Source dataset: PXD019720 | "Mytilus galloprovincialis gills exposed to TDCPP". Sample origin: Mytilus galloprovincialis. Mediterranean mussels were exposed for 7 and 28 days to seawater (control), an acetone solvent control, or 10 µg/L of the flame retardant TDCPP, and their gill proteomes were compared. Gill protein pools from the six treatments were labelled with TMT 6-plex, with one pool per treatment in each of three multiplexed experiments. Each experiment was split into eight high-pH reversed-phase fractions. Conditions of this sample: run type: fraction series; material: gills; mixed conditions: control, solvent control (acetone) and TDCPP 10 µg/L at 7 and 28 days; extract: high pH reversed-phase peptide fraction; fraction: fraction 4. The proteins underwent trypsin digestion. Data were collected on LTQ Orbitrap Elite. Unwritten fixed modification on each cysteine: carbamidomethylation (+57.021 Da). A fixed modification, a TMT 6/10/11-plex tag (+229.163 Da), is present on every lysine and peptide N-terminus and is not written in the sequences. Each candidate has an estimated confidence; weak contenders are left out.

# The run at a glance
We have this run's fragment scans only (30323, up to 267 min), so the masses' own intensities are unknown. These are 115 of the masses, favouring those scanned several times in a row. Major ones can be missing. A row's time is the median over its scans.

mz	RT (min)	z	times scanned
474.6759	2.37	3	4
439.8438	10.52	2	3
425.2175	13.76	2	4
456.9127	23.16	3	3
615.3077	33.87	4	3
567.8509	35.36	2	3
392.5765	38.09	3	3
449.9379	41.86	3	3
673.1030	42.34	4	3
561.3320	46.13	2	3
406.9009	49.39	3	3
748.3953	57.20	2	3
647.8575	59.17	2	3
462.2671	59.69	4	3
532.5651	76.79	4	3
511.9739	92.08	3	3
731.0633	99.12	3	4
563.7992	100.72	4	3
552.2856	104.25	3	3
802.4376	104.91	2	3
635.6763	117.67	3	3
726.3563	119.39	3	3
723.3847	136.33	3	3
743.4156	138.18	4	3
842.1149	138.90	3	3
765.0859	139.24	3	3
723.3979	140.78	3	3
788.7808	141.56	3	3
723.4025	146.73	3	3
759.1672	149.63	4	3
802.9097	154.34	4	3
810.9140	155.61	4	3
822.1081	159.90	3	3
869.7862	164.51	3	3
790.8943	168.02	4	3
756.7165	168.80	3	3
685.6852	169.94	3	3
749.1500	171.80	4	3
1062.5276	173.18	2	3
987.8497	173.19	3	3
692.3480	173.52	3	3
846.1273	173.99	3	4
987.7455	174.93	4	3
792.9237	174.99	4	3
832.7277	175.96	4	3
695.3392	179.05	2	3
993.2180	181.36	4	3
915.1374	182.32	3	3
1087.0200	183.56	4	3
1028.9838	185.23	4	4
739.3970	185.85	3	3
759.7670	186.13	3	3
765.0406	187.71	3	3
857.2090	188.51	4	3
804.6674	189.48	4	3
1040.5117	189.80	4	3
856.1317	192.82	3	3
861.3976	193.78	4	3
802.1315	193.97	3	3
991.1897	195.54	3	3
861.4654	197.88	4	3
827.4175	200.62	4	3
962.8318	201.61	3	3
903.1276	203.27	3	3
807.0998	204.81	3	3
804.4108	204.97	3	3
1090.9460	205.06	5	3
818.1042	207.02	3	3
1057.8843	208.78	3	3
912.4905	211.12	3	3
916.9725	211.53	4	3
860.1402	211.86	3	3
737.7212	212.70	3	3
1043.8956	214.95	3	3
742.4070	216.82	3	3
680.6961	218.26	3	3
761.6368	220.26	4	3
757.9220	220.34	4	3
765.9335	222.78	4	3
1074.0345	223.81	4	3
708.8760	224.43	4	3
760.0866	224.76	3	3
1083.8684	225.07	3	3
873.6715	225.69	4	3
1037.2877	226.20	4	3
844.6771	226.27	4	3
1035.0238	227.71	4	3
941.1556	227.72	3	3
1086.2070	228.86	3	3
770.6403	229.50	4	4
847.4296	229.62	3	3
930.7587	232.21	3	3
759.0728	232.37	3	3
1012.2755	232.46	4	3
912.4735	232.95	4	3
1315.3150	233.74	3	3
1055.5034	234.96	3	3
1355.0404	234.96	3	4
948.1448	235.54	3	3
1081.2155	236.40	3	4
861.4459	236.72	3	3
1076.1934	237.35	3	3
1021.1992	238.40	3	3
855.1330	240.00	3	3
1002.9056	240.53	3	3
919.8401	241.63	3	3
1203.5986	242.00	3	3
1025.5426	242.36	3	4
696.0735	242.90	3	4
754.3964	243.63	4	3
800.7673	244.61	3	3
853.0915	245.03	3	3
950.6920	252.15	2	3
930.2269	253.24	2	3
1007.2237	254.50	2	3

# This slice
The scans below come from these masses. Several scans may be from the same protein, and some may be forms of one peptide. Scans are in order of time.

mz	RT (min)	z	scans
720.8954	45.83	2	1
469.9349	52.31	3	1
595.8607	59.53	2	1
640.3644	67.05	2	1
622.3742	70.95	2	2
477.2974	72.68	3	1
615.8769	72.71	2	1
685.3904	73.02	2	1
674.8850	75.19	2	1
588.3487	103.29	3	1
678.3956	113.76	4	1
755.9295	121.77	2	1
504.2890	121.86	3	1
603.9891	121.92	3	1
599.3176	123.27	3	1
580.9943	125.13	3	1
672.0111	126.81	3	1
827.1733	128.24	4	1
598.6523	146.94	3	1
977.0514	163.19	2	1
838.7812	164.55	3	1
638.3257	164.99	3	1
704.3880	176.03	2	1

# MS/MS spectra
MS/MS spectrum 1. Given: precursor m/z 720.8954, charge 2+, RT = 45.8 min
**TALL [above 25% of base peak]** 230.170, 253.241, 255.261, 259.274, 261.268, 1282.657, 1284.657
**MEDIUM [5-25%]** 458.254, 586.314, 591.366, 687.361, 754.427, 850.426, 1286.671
Peak identities:
tag ion: 230.17
b3: 458.25
b4: 586.31
y3: 591.37
b5: 687.36
y4: 754.43
b6: 850.43
Match: GGNQTYTNK (prob. 99%)
Protein: Uncharacterized protein (MGAL_10B000692, A0A8B6E764)

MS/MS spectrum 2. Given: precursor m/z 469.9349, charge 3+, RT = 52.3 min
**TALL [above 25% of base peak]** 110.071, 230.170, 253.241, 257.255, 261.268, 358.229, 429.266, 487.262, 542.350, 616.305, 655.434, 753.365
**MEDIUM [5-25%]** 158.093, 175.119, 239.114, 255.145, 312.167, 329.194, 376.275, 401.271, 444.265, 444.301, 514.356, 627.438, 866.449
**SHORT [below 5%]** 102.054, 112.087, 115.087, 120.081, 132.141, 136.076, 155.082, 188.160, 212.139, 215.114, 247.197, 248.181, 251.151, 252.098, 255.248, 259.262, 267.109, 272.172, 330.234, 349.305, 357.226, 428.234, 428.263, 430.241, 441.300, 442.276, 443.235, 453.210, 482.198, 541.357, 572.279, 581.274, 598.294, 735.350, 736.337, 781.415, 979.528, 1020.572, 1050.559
Peak identities:
immonium E: 102.05
immonium H: 110.07
immonium R-NH3: 112.09
int(GP): 155.08
y1-NH3: 158.09
y1: 175.12
tag ion: 230.17
int(HE-CO): 239.11
int(LH): 251.15
y2-NH3: 255.15
int(HE): 267.11
y2: 272.17
y3-NH3: 312.17
y3: 329.19
a1: 330.23
b1: 358.23
a2: 401.27
b2: 429.27
y4: 430.24
y5: 487.26
a3: 514.36
b3: 542.35
y6-H2O: 598.29
y6: 616.31
a4: 627.44
b4: 655.43
y7-H2O: 735.35
y7-NH3: 736.34
y7: 753.37
y8: 866.45
y9: 979.53
y10: 1050.56
Match: QALLHEGTGPR (prob. 99%)
Protein: Structural maintenance of chromosomes protein 3 (MGAL_10B008175, A0A8B6GUQ1)

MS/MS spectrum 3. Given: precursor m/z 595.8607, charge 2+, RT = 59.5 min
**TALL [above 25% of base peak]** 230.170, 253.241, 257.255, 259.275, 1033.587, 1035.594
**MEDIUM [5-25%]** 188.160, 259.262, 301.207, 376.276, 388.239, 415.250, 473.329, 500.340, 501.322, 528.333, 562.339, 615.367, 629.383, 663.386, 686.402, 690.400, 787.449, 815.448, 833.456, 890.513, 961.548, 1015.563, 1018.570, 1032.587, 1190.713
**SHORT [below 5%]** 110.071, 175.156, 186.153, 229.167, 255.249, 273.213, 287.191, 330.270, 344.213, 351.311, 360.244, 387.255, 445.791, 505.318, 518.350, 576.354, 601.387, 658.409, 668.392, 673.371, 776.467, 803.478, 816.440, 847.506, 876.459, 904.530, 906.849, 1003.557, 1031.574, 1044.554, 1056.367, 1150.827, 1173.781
Peak identities:
tag ion: 230.17
b1: 287.19
b2: 344.21
y1: 376.28
a3: 387.26
b3: 415.25
a4: 500.34
y2: 505.32
b4: 528.33
y3: 576.35
b5: 615.37
a6: 658.41
y4: 663.39
b6-H2O: 668.39
b6: 686.40
y5: 776.47
a7: 787.45
b7: 815.45
y6: 847.51
y7: 904.53
p: 1190.71
Match: GGAISAEK (prob. 90%)
Protein: Poly [ADP-ribose] polymerase (MGAL_10B032600, A0A8B6CYA7)

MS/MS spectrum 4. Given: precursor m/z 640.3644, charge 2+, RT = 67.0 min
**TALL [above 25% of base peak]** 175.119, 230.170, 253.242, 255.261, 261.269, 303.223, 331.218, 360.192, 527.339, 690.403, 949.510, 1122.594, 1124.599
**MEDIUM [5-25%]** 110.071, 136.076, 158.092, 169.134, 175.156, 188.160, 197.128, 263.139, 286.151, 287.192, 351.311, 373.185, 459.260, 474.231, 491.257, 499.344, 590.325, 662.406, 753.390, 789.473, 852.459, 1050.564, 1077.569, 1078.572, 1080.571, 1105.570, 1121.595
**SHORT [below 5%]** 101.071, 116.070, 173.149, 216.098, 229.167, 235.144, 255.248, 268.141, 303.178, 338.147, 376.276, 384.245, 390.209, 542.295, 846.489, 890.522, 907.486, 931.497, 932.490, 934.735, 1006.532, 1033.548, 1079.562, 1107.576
Peak identities:
immonium Q: 101.07
immonium Y: 136.08
y1-NH3: 158.09
y1: 175.12
tag ion: 230.17
y2-NH3: 286.15
y2: 303.18
a1: 303.22
b1: 331.22
int(PVY): 360.19
y3-NH3: 373.19
y3: 390.21
int(PVYV): 459.26
y4-NH3: 474.23
y4: 491.26
a3: 499.34
b3: 527.34
y5: 590.33
a4: 662.41
b4: 690.40
y6: 753.39
b5: 789.47
y7: 852.46
b6: 890.52
y8-H2O: 931.50
y8-NH3: 932.49
y8: 949.51
Match: TPVYVTSQR (prob. 99%)
Protein: Dynein heavy chain, axonemal (MGAL_10B089675, A0A8B6FDU3)

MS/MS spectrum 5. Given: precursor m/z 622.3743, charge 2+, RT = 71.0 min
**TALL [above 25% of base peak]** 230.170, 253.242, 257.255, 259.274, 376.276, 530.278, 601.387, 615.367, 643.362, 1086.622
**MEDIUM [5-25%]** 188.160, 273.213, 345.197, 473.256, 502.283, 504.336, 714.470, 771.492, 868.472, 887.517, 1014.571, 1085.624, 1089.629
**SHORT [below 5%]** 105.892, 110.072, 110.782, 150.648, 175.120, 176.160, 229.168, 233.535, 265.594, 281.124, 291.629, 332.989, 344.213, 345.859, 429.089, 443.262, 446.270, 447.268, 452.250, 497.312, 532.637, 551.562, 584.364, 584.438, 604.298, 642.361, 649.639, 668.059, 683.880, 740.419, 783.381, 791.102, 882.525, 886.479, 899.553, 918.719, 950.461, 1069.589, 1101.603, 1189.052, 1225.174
Peak identities:
tag ion: 230.17
b1: 345.20
y1: 376.28
b2: 473.26
a3: 502.28
y2: 504.34
b3: 530.28
y3-NH3: 584.36
y3: 601.39
a4: 615.37
b4: 643.36
y4: 714.47
b5: 740.42
y5: 771.49
b6: 868.47
y6-NH3: 882.53
y6: 899.55
Match: DQGLPQK (prob. 99%)
Protein: Protocadherin Fat 4 (MGAL_10B050667, A0A8B6C553)

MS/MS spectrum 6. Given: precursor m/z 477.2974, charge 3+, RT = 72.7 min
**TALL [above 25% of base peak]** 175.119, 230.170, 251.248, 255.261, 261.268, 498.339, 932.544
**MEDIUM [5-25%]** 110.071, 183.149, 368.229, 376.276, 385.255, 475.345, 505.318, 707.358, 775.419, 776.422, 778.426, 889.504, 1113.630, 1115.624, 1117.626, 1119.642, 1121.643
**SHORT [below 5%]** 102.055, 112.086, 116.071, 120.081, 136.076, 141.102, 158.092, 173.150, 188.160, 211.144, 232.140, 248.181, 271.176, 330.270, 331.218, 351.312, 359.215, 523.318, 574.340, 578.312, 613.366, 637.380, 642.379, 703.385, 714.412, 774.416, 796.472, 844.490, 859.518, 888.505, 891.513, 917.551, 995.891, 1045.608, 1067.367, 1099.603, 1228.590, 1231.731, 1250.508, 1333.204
Peak identities:
immonium E: 102.06
immonium R-NH3: 112.09
y1-NH3: 158.09
y1: 175.12
tag ion: 230.17
y2-NH3: 271.18
a1: 331.22
b1: 359.22
y3-NH3: 368.23
y3: 385.26
y4: 498.34
b5²⁺: 523.32
int(KTD): 574.34
y5: 613.37
y6: 714.41
b4: 932.54
Match: EKTDIPIR (prob. 99%)
Protein: Uncharacterized protein (MGAL_10B000692, A0A8B6E764)

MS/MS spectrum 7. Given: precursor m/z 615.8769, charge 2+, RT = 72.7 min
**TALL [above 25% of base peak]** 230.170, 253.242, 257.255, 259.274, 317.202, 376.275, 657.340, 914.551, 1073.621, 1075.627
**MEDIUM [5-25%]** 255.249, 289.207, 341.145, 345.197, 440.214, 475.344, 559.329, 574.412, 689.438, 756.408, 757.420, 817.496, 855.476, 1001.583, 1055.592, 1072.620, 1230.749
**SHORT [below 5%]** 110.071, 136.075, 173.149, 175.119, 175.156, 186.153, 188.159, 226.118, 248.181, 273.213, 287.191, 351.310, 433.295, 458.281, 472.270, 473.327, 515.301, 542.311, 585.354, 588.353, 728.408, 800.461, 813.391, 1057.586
Peak identities:
tag ion: 230.17
a1: 289.21
b1: 317.20
int(PQD): 341.15
y1: 376.28
int(PQDV): 440.21
y2: 475.34
b3: 542.31
y3: 574.41
b4: 657.34
y4: 689.44
a5: 728.41
b5: 756.41
y5: 817.50
b6: 855.48
y6: 914.55
p: 1230.75
Match: SPQDVVK (prob. 99%)
Protein: Calcium binding protein 39 (MGAL_10B079328, A0A8B6E768)

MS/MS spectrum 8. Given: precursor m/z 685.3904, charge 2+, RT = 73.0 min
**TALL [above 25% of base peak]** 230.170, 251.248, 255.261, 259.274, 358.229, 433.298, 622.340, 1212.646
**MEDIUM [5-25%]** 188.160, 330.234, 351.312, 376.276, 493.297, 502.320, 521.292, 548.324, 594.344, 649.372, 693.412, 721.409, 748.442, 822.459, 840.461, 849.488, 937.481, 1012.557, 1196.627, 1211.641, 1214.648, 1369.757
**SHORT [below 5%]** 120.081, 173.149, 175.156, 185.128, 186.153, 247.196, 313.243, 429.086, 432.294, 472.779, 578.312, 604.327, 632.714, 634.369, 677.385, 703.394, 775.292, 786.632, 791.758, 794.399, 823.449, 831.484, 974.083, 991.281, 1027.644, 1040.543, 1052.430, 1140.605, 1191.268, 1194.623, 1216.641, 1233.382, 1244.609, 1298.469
Peak identities:
tag ion: 230.17
a1: 330.23
b1: 358.23
y1: 376.28
y2: 433.30
a2: 493.30
b2: 521.29
y3: 548.32
a3: 594.34
b3-H2O: 604.33
b3: 622.34
y4: 649.37
a4: 693.41
b4-H2O: 703.39
b4: 721.41
y5: 748.44
b5: 822.46
y6-H2O: 831.48
y6: 849.49
b6: 937.48
y7: 1012.56
Match: QYTVTN(deam)GK (prob. 99%)
Protein: Uncharacterized protein (MGAL_10B080772, A0A8B6E1M7)

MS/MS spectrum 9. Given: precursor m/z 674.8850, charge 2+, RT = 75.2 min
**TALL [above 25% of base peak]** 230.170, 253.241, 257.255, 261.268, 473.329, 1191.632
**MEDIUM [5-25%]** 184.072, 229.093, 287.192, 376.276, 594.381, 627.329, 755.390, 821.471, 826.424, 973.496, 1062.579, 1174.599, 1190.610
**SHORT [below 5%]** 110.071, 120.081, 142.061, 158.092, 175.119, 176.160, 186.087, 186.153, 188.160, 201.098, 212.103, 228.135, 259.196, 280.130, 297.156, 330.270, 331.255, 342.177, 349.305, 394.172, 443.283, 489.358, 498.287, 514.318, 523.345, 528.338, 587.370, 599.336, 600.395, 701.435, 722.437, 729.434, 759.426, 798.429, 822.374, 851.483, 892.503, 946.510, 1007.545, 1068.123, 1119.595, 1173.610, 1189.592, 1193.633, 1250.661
Peak identities:
immonium F: 120.08
tag ion: 230.17
a1: 259.20
b1: 287.19
y1: 376.28
b3: 498.29
y2: 523.35
y3: 594.38
a4: 599.34
b4: 627.33
y4: 722.44
b5: 755.39
a6: 798.43
b6: 826.42
y5: 851.48
b7: 973.50
y7: 1062.58
Match: GPNEQAFK (prob. 90%)
Protein: UspA domain-containing protein (MGAL_10B067044, A0A8B6GA85)

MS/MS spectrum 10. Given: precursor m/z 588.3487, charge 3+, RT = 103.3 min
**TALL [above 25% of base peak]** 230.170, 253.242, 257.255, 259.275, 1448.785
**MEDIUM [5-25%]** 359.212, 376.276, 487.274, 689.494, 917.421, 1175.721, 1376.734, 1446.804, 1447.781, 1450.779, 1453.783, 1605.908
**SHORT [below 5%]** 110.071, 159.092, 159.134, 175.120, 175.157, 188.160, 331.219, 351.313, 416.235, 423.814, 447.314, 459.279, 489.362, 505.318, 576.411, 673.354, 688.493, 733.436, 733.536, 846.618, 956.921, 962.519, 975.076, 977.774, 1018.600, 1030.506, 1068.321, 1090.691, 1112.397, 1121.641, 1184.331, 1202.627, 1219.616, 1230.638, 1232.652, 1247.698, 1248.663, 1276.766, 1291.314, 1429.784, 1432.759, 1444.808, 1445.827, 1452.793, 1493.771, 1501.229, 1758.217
Peak identities:
immonium W: 159.09
tag ion: 230.17
a1: 331.22
b1: 359.21
y1: 376.28
y3²⁺: 423.81
a2: 459.28
b2: 487.27
b3: 673.35
y2: 733.54
y3: 846.62
b5: 917.42
b6: 1030.51
y5: 1090.69
y6: 1276.77
Match: EQWEDLKK (prob. 90%)
Protein: Glutathione S-transferase (MGAL_10B082469, A0A8B6E267)

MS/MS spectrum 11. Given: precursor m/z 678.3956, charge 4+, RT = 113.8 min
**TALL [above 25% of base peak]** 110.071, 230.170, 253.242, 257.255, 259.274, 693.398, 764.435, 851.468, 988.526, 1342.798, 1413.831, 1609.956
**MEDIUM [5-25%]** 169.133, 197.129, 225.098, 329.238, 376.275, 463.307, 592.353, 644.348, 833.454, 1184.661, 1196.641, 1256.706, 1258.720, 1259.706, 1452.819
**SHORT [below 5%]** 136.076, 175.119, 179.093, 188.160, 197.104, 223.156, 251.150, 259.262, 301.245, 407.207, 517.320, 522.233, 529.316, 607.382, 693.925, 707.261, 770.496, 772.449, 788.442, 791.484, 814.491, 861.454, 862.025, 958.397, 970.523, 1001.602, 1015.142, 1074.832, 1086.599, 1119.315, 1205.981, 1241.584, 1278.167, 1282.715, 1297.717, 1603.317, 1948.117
Peak identities:
immonium H: 110.07
int(PV-CO): 169.13
int(HS-CO): 197.10
int(PV): 197.13
int(LH-CO): 223.16
int(HS): 225.10
tag ion: 230.17
int(LH): 251.15
a1: 301.25
b1: 329.24
y1: 376.28
y2: 463.31
b3: 529.32
y3: 592.35
b7²⁺: 607.38
b4: 644.35
y4: 693.40
y5: 764.44
y6-H2O: 833.45
y6: 851.47
b12²⁺: 862.03
y7-H2O: 970.52
y7: 988.53
b5: 1001.60
b8: 1342.80
b9: 1413.83
b11: 1609.96
Match: VAEDKIVEAPVLHSATESK (prob. 99%)
Protein: Poly [ADP-ribose] polymerase (MGAL_10B032600, A0A8B6CYA7)

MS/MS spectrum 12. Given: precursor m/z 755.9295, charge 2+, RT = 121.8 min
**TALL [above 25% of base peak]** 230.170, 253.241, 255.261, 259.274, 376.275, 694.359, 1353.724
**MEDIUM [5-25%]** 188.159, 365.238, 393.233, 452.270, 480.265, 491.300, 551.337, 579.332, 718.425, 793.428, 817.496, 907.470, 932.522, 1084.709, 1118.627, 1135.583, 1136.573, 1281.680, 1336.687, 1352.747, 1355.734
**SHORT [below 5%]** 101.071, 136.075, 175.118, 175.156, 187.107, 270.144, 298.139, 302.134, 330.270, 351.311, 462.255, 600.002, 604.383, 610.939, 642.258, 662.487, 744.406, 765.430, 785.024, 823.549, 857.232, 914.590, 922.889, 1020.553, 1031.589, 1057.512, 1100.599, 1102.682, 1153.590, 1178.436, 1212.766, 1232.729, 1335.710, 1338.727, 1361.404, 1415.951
Peak identities:
immonium Y: 136.08
tag ion: 230.17
int(SVD): 302.13
a1: 365.24
y1: 376.28
b1: 393.23
a2: 452.27
b2-H2O: 462.26
b2: 480.27
y2: 491.30
a3: 551.34
b3: 579.33
y3: 604.38
b4: 694.36
y4: 718.43
a5: 765.43
b5: 793.43
y5: 817.50
b6: 907.47
y6: 932.52
b7: 1020.55
y7: 1031.59
y8: 1118.63
b8: 1135.58
Match: YSVDVNLDK (prob. 99%)
Protein: 60S ribosomal protein L27 (MGAL_10B017705, A0A8B6CM15)

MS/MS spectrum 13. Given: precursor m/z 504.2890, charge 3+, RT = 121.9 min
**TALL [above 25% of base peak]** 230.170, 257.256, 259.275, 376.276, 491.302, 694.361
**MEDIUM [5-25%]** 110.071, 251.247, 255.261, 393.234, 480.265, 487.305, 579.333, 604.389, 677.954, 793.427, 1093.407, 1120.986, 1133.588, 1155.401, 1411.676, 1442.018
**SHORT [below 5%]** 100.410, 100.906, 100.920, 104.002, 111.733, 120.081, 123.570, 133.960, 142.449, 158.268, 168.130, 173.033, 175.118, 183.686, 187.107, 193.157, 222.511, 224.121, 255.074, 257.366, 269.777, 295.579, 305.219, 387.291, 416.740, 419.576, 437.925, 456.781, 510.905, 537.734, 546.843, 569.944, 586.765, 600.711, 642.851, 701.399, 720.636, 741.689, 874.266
The same neutral mass as scan 12, in a different charge state and at about the same time. The peaks in common include that scan's b1, b2, b3, b4, b5, y1, y2 and y3.
Peak identities:
int(SV): 187.11
tag ion: 230.17
y1: 376.28
b1: 393.23
b2: 480.27
y2: 491.30
b3: 579.33
y3: 604.39
b4: 694.36
y4-NH3: 701.40
b5: 793.43
Match: YSVDVNLDK (prob. 99%)
Protein: 60S ribosomal protein L27 (MGAL_10B017705, A0A8B6CM15)

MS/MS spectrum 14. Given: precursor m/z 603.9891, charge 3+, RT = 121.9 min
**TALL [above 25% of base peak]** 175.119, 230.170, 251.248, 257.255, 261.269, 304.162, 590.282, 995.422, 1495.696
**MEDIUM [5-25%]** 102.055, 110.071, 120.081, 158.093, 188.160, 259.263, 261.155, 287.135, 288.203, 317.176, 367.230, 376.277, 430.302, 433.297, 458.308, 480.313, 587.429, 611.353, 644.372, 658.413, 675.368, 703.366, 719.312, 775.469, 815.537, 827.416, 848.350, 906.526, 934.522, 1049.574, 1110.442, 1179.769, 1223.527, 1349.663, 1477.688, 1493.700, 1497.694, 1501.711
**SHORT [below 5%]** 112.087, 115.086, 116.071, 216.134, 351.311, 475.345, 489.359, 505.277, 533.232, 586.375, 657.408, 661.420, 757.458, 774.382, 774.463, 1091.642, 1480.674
Peak identities: none made
Match: unidentified

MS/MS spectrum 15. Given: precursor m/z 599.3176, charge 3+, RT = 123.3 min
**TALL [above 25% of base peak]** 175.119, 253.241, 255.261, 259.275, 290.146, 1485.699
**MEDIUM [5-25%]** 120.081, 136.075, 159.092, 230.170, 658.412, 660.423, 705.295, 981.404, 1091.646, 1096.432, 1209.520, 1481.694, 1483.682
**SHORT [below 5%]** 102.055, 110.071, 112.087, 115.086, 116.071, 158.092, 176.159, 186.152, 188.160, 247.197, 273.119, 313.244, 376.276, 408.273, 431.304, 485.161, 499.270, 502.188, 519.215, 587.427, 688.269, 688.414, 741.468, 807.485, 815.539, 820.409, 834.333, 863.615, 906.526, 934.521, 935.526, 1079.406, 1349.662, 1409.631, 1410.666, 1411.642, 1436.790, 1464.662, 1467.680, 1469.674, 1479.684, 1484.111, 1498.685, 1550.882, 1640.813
Peak identities:
immonium E: 102.06
immonium R-NH3: 112.09
immonium F: 120.08
y1-NH3: 158.09
immonium W: 159.09
y1: 175.12
tag ion: 230.17
y2-NH3: 273.12
y2: 290.15
b3²⁺: 408.27
y4-NH3: 502.19
y4: 519.22
b1: 587.43
y5-NH3: 688.27
y5: 705.30
b3: 815.54
y6: 834.33
y7: 981.40
y8-NH3: 1079.41
b5: 1091.65
y8: 1096.43
y9: 1209.52
Match: KLDFEWNDDR (prob. 99%)
Protein: C-type lectin domain-containing protein (MGAL_10B027282, A0A8B6EW47)

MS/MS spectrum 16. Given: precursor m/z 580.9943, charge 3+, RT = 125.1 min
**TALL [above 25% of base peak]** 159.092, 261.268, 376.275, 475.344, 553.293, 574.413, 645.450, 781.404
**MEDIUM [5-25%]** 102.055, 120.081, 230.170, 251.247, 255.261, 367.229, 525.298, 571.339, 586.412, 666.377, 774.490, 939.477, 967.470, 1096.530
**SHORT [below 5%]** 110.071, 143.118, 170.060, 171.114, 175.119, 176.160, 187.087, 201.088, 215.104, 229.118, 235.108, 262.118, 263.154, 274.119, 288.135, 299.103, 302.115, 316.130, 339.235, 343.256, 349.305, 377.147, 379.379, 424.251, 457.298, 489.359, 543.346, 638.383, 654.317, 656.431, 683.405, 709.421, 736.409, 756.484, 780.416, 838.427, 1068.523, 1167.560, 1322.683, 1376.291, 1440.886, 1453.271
Peak identities:
immonium E: 102.06
immonium H: 110.07
int(AV-CO): 143.12
immonium W: 159.09
int(AV): 171.11
int(EA): 201.09
int(ID): 229.12
tag ion: 230.17
int(DW-CO): 274.12
int(WE-CO): 288.14
int(DW): 302.12
int(WE): 316.13
a1: 339.24
b1: 367.23
y1: 376.28
b2: 424.25
y2: 475.34
a3: 525.30
b3: 553.29
y3: 574.41
a4: 638.38
y4: 645.45
b4: 666.38
y5-H2O: 756.48
y5: 774.49
b5: 781.40
b7: 1096.53
b8: 1167.56
Match: HGEIDWEAVVK (prob. 99%)
Protein: 26S proteasome regulatory subunit T4 (MGAL_10B060207, A0A8B6G690)

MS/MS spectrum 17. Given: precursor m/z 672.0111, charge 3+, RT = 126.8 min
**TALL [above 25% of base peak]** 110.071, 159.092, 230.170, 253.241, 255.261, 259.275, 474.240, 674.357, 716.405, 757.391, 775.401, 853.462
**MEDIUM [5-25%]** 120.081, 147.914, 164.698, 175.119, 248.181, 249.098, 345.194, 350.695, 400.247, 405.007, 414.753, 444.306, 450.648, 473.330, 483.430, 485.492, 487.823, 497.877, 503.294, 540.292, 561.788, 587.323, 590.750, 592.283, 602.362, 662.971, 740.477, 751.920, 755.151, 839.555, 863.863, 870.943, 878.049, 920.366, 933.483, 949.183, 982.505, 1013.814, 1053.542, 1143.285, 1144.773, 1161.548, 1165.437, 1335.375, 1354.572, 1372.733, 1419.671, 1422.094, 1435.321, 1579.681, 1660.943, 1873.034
Peak identities:
immonium H: 110.07
immonium W: 159.09
y1: 175.12
tag ion: 230.17
b1: 345.19
b2: 474.24
y4: 503.29
b3: 587.32
y5: 602.36
b4: 674.36
y6: 716.41
b5-H2O: 757.39
b5: 775.40
y7: 853.46
y8: 982.51
y9: 1053.54
Match: DELSTWAEHNVINTR (prob. 99%)
Protein: Uncharacterized protein (MGAL_10B000692, A0A8B6E764)

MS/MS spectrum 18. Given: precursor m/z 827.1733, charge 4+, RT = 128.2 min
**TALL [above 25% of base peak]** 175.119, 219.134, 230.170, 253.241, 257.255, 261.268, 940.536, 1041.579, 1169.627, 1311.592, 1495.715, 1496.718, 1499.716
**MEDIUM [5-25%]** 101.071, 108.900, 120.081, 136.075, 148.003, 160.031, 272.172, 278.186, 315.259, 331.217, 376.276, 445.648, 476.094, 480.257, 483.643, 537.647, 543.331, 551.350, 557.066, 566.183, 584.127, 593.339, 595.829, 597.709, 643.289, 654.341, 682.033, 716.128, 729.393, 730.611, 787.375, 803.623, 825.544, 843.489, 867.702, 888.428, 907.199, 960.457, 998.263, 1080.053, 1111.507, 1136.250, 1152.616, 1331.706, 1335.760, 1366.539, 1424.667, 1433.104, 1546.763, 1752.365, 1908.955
Peak identities:
immonium Q: 101.07
immonium Y: 136.08
y1: 175.12
tag ion: 230.17
b1: 331.22
y4: 480.26
y5: 593.34
b6²⁺: 595.83
y7: 843.49
y8: 940.54
y9: 1041.58
y10-NH3: 1152.62
y10: 1169.63
Match: TMKDQQIDDTDCNLQTPLHLAAYR (prob. 90%)
Protein: Poly [ADP-ribose] polymerase (MGAL_10B032600, A0A8B6CYA7)

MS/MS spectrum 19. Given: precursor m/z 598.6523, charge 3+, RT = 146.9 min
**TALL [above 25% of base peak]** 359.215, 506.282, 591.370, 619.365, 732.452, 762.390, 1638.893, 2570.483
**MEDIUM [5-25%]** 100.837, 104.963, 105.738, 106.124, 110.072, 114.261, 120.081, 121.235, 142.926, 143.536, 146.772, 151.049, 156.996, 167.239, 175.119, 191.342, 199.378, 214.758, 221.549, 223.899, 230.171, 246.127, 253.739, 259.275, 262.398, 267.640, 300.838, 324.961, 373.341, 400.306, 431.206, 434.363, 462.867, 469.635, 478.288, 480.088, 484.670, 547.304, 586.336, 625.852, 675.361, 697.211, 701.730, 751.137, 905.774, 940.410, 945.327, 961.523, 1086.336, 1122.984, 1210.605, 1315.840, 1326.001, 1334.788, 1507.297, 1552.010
Peak identities:
immonium F: 120.08
y1: 175.12
tag ion: 230.17
b1: 359.22
y3-NH3: 431.21
a2: 478.29
b2: 506.28
y4: 547.30
a3: 591.37
b3: 619.37
y5: 675.36
b4: 732.45
y6: 762.39
b6: 961.52
Match: EFIINDASQVCLR (prob. 99%)
Protein: Poly [ADP-ribose] polymerase (MGAL_10B032600, A0A8B6CYA7)

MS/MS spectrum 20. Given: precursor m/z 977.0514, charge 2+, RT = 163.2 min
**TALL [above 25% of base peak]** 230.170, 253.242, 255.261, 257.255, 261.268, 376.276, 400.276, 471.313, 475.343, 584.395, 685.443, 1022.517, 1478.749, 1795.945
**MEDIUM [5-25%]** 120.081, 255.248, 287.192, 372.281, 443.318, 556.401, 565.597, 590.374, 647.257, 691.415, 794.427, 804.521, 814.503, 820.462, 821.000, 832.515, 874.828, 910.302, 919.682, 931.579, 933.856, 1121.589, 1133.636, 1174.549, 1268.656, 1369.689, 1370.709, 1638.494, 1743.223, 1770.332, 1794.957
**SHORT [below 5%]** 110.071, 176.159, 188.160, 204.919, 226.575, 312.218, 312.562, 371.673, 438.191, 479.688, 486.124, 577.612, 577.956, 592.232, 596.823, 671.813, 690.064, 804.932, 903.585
Peak identities:
immonium F: 120.08
tag ion: 230.17
b1: 287.19
a2: 372.28
y1: 376.28
b2: 400.28
a3: 443.32
b3: 471.31
y2: 475.34
a4: 556.40
b4: 584.40
y3: 590.37
b5: 685.44
y4: 691.42
a6: 804.52
b6-H2O: 814.50
y5: 820.46
b6: 832.52
a7: 903.59
b7: 931.58
y7: 1022.52
y8: 1121.59
b9: 1133.64
y9: 1268.66
y10: 1369.69
b12: 1478.75
Match: GLAITFVSDETDVK (prob. 99%)
Protein: RNA helicase (MGAL_10B028600, A0A8B6HFM6)

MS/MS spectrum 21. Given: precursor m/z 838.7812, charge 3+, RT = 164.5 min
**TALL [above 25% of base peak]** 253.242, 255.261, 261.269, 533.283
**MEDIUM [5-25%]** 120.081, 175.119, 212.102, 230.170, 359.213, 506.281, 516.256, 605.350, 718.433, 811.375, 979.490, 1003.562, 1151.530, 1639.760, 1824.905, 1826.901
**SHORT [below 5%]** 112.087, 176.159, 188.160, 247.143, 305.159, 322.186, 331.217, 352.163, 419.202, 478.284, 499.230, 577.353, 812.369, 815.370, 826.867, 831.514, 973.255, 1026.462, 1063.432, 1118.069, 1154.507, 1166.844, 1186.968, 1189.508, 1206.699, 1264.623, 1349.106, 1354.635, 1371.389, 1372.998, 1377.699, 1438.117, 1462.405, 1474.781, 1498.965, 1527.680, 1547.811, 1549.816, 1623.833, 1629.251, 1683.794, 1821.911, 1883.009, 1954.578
Peak identities:
immonium R-NH3: 112.09
immonium F: 120.08
y1: 175.12
int(PN): 212.10
tag ion: 230.17
int(FV): 247.14
y2-NH3: 305.16
y2: 322.19
a1: 331.22
b1: 359.21
y3-NH3: 419.20
a2: 478.28
b2: 506.28
y4-NH3: 516.26
y4: 533.28
a3: 577.35
b3: 605.35
b4: 718.43
y6: 811.38
b5: 831.51
b7: 1003.56
y9: 1154.51
y12: 1683.79
Match: EFVILGDKEVDYDPNFR (prob. 99%)
Protein: Dynein heavy chain, axonemal (MGAL_10B089675, A0A8B6FDU3)

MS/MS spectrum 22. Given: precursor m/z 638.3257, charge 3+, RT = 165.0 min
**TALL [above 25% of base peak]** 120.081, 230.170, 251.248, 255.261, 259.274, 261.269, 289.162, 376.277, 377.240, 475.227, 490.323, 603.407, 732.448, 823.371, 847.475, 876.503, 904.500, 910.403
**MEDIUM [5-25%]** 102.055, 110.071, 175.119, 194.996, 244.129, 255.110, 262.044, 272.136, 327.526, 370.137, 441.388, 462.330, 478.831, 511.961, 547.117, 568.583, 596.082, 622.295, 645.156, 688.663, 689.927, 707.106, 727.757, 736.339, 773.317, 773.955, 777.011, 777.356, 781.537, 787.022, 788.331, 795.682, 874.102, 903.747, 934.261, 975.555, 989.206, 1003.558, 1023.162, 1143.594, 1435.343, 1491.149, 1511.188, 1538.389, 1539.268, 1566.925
Peak identities:
immonium E: 102.06
immonium F: 120.08
y1: 175.12
tag ion: 230.17
int(GVS): 244.13
y2-NH3: 272.14
y2: 289.16
b1: 377.24
a2: 462.33
y4: 475.23
b2: 490.32
b3: 603.41
y5: 622.30
b4: 732.45
y6: 736.34
y7: 823.37
b5: 847.48
a6: 876.50
b6: 904.50
y8: 910.40
b7: 1003.56
Match: FLLEN(deam)GVSSNFADNR (prob. 99%)
Protein: Poly [ADP-ribose] polymerase (MGAL_10B032600, A0A8B6CYA7)

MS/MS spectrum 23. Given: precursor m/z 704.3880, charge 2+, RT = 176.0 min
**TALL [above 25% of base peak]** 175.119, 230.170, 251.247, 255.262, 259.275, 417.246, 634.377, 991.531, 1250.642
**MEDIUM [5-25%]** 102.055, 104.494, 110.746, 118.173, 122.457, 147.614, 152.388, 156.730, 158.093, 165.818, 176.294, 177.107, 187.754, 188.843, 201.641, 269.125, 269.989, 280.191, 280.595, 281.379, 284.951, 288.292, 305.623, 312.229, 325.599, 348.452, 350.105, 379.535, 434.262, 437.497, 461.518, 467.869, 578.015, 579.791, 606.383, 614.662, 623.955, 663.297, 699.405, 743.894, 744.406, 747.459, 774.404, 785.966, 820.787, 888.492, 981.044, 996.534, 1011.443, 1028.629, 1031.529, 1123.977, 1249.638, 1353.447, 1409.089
Peak identities:
immonium E: 102.06
y1-NH3: 158.09
y1: 175.12
tag ion: 230.17
y3: 417.25
b2: 434.26
a4: 606.38
b4: 634.38
b5: 747.46
y6: 774.40
b7: 991.53
y9: 1031.53
Match: FGSLLEDIER (prob. 98%)
Protein: Dynein heavy chain, axonemal (MGAL_10B089675, A0A8B6FDU3)

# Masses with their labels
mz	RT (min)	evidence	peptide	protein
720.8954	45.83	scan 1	GGNQTYTNK	Uncharacterized protein (A0A8B6E764)
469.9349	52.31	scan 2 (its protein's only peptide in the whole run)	QALLHEGTGPR	Structural maintenance of chromosomes protein 3 (A0A8B6GUQ1) (rests on one peptide)
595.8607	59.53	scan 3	GGAISAEK	Poly [ADP-ribose] polymerase (A0A8B6CYA7)
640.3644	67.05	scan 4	TPVYVTSQR	Dynein heavy chain, axonemal (A0A8B6FDU3)
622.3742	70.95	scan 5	DQGLPQK	Protocadherin Fat 4 (A0A8B6C553)
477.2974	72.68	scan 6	EKTDIPIR	Uncharacterized protein (A0A8B6E764)
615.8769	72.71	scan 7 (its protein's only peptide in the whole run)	SPQDVVK	Calcium binding protein 39 (A0A8B6E768) (rests on one peptide)
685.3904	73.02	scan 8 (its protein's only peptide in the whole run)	QYTVTN(deam)GK	Uncharacterized protein (A0A8B6E1M7) (rests on one peptide)
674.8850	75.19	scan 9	GPNEQAFK	UspA domain-containing protein (A0A8B6GA85)
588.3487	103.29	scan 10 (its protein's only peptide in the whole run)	EQWEDLKK	Glutathione S-transferase (A0A8B6E267) (rests on one peptide)
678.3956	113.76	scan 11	VAEDKIVEAPVLHSATESK	Poly [ADP-ribose] polymerase (A0A8B6CYA7)
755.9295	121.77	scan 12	YSVDVNLDK	60S ribosomal protein L27 (A0A8B6CM15)
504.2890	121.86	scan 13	YSVDVNLDK	60S ribosomal protein L27 (A0A8B6CM15)
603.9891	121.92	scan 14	unknown	-
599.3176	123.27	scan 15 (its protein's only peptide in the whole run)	KLDFEWNDDR	C-type lectin domain-containing protein (A0A8B6EW47) (rests on one peptide)
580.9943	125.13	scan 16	HGEIDWEAVVK	26S proteasome regulatory subunit T4 (A0A8B6G690)
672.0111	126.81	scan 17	DELSTWAEHNVINTR	Uncharacterized protein (A0A8B6E764)
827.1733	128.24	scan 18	TMKDQQIDDTDCNLQTPLHLAAYR	Poly [ADP-ribose] polymerase (A0A8B6CYA7)
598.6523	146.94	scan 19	EFIINDASQVCLR	Poly [ADP-ribose] polymerase (A0A8B6CYA7)
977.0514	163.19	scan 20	GLAITFVSDETDVK	RNA helicase (A0A8B6HFM6)
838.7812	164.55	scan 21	EFVILGDKEVDYDPNFR	Dynein heavy chain, axonemal (A0A8B6FDU3)
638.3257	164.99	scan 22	FLLEN(deam)GVSSNFADNR	Poly [ADP-ribose] polymerase (A0A8B6CYA7)
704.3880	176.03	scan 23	FGSLLEDIER	Dynein heavy chain, axonemal (A0A8B6FDU3)

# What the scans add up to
- Scans 1, 6 and 17: 3 peptides of Uncharacterized protein (MGAL_10B000692, A0A8B6E764). These scans cover residues 119-127, 187-194 and 329-343 of its 361 residues.
- Scans 3, 11, 18, 19 and 22: 5 peptides of Poly [ADP-ribose] polymerase (MGAL_10B032600, A0A8B6CYA7). These scans cover residues 454-461, 699-717, 849-872, 1189-1203 and 1964-1976 of its 1988 residues.
- Scans 4, 21 and 23: 3 peptides of Dynein heavy chain, axonemal (MGAL_10B089675, A0A8B6FDU3). These scans cover residues 334-350, 615-624 and 1255-1263 of its 1298 residues.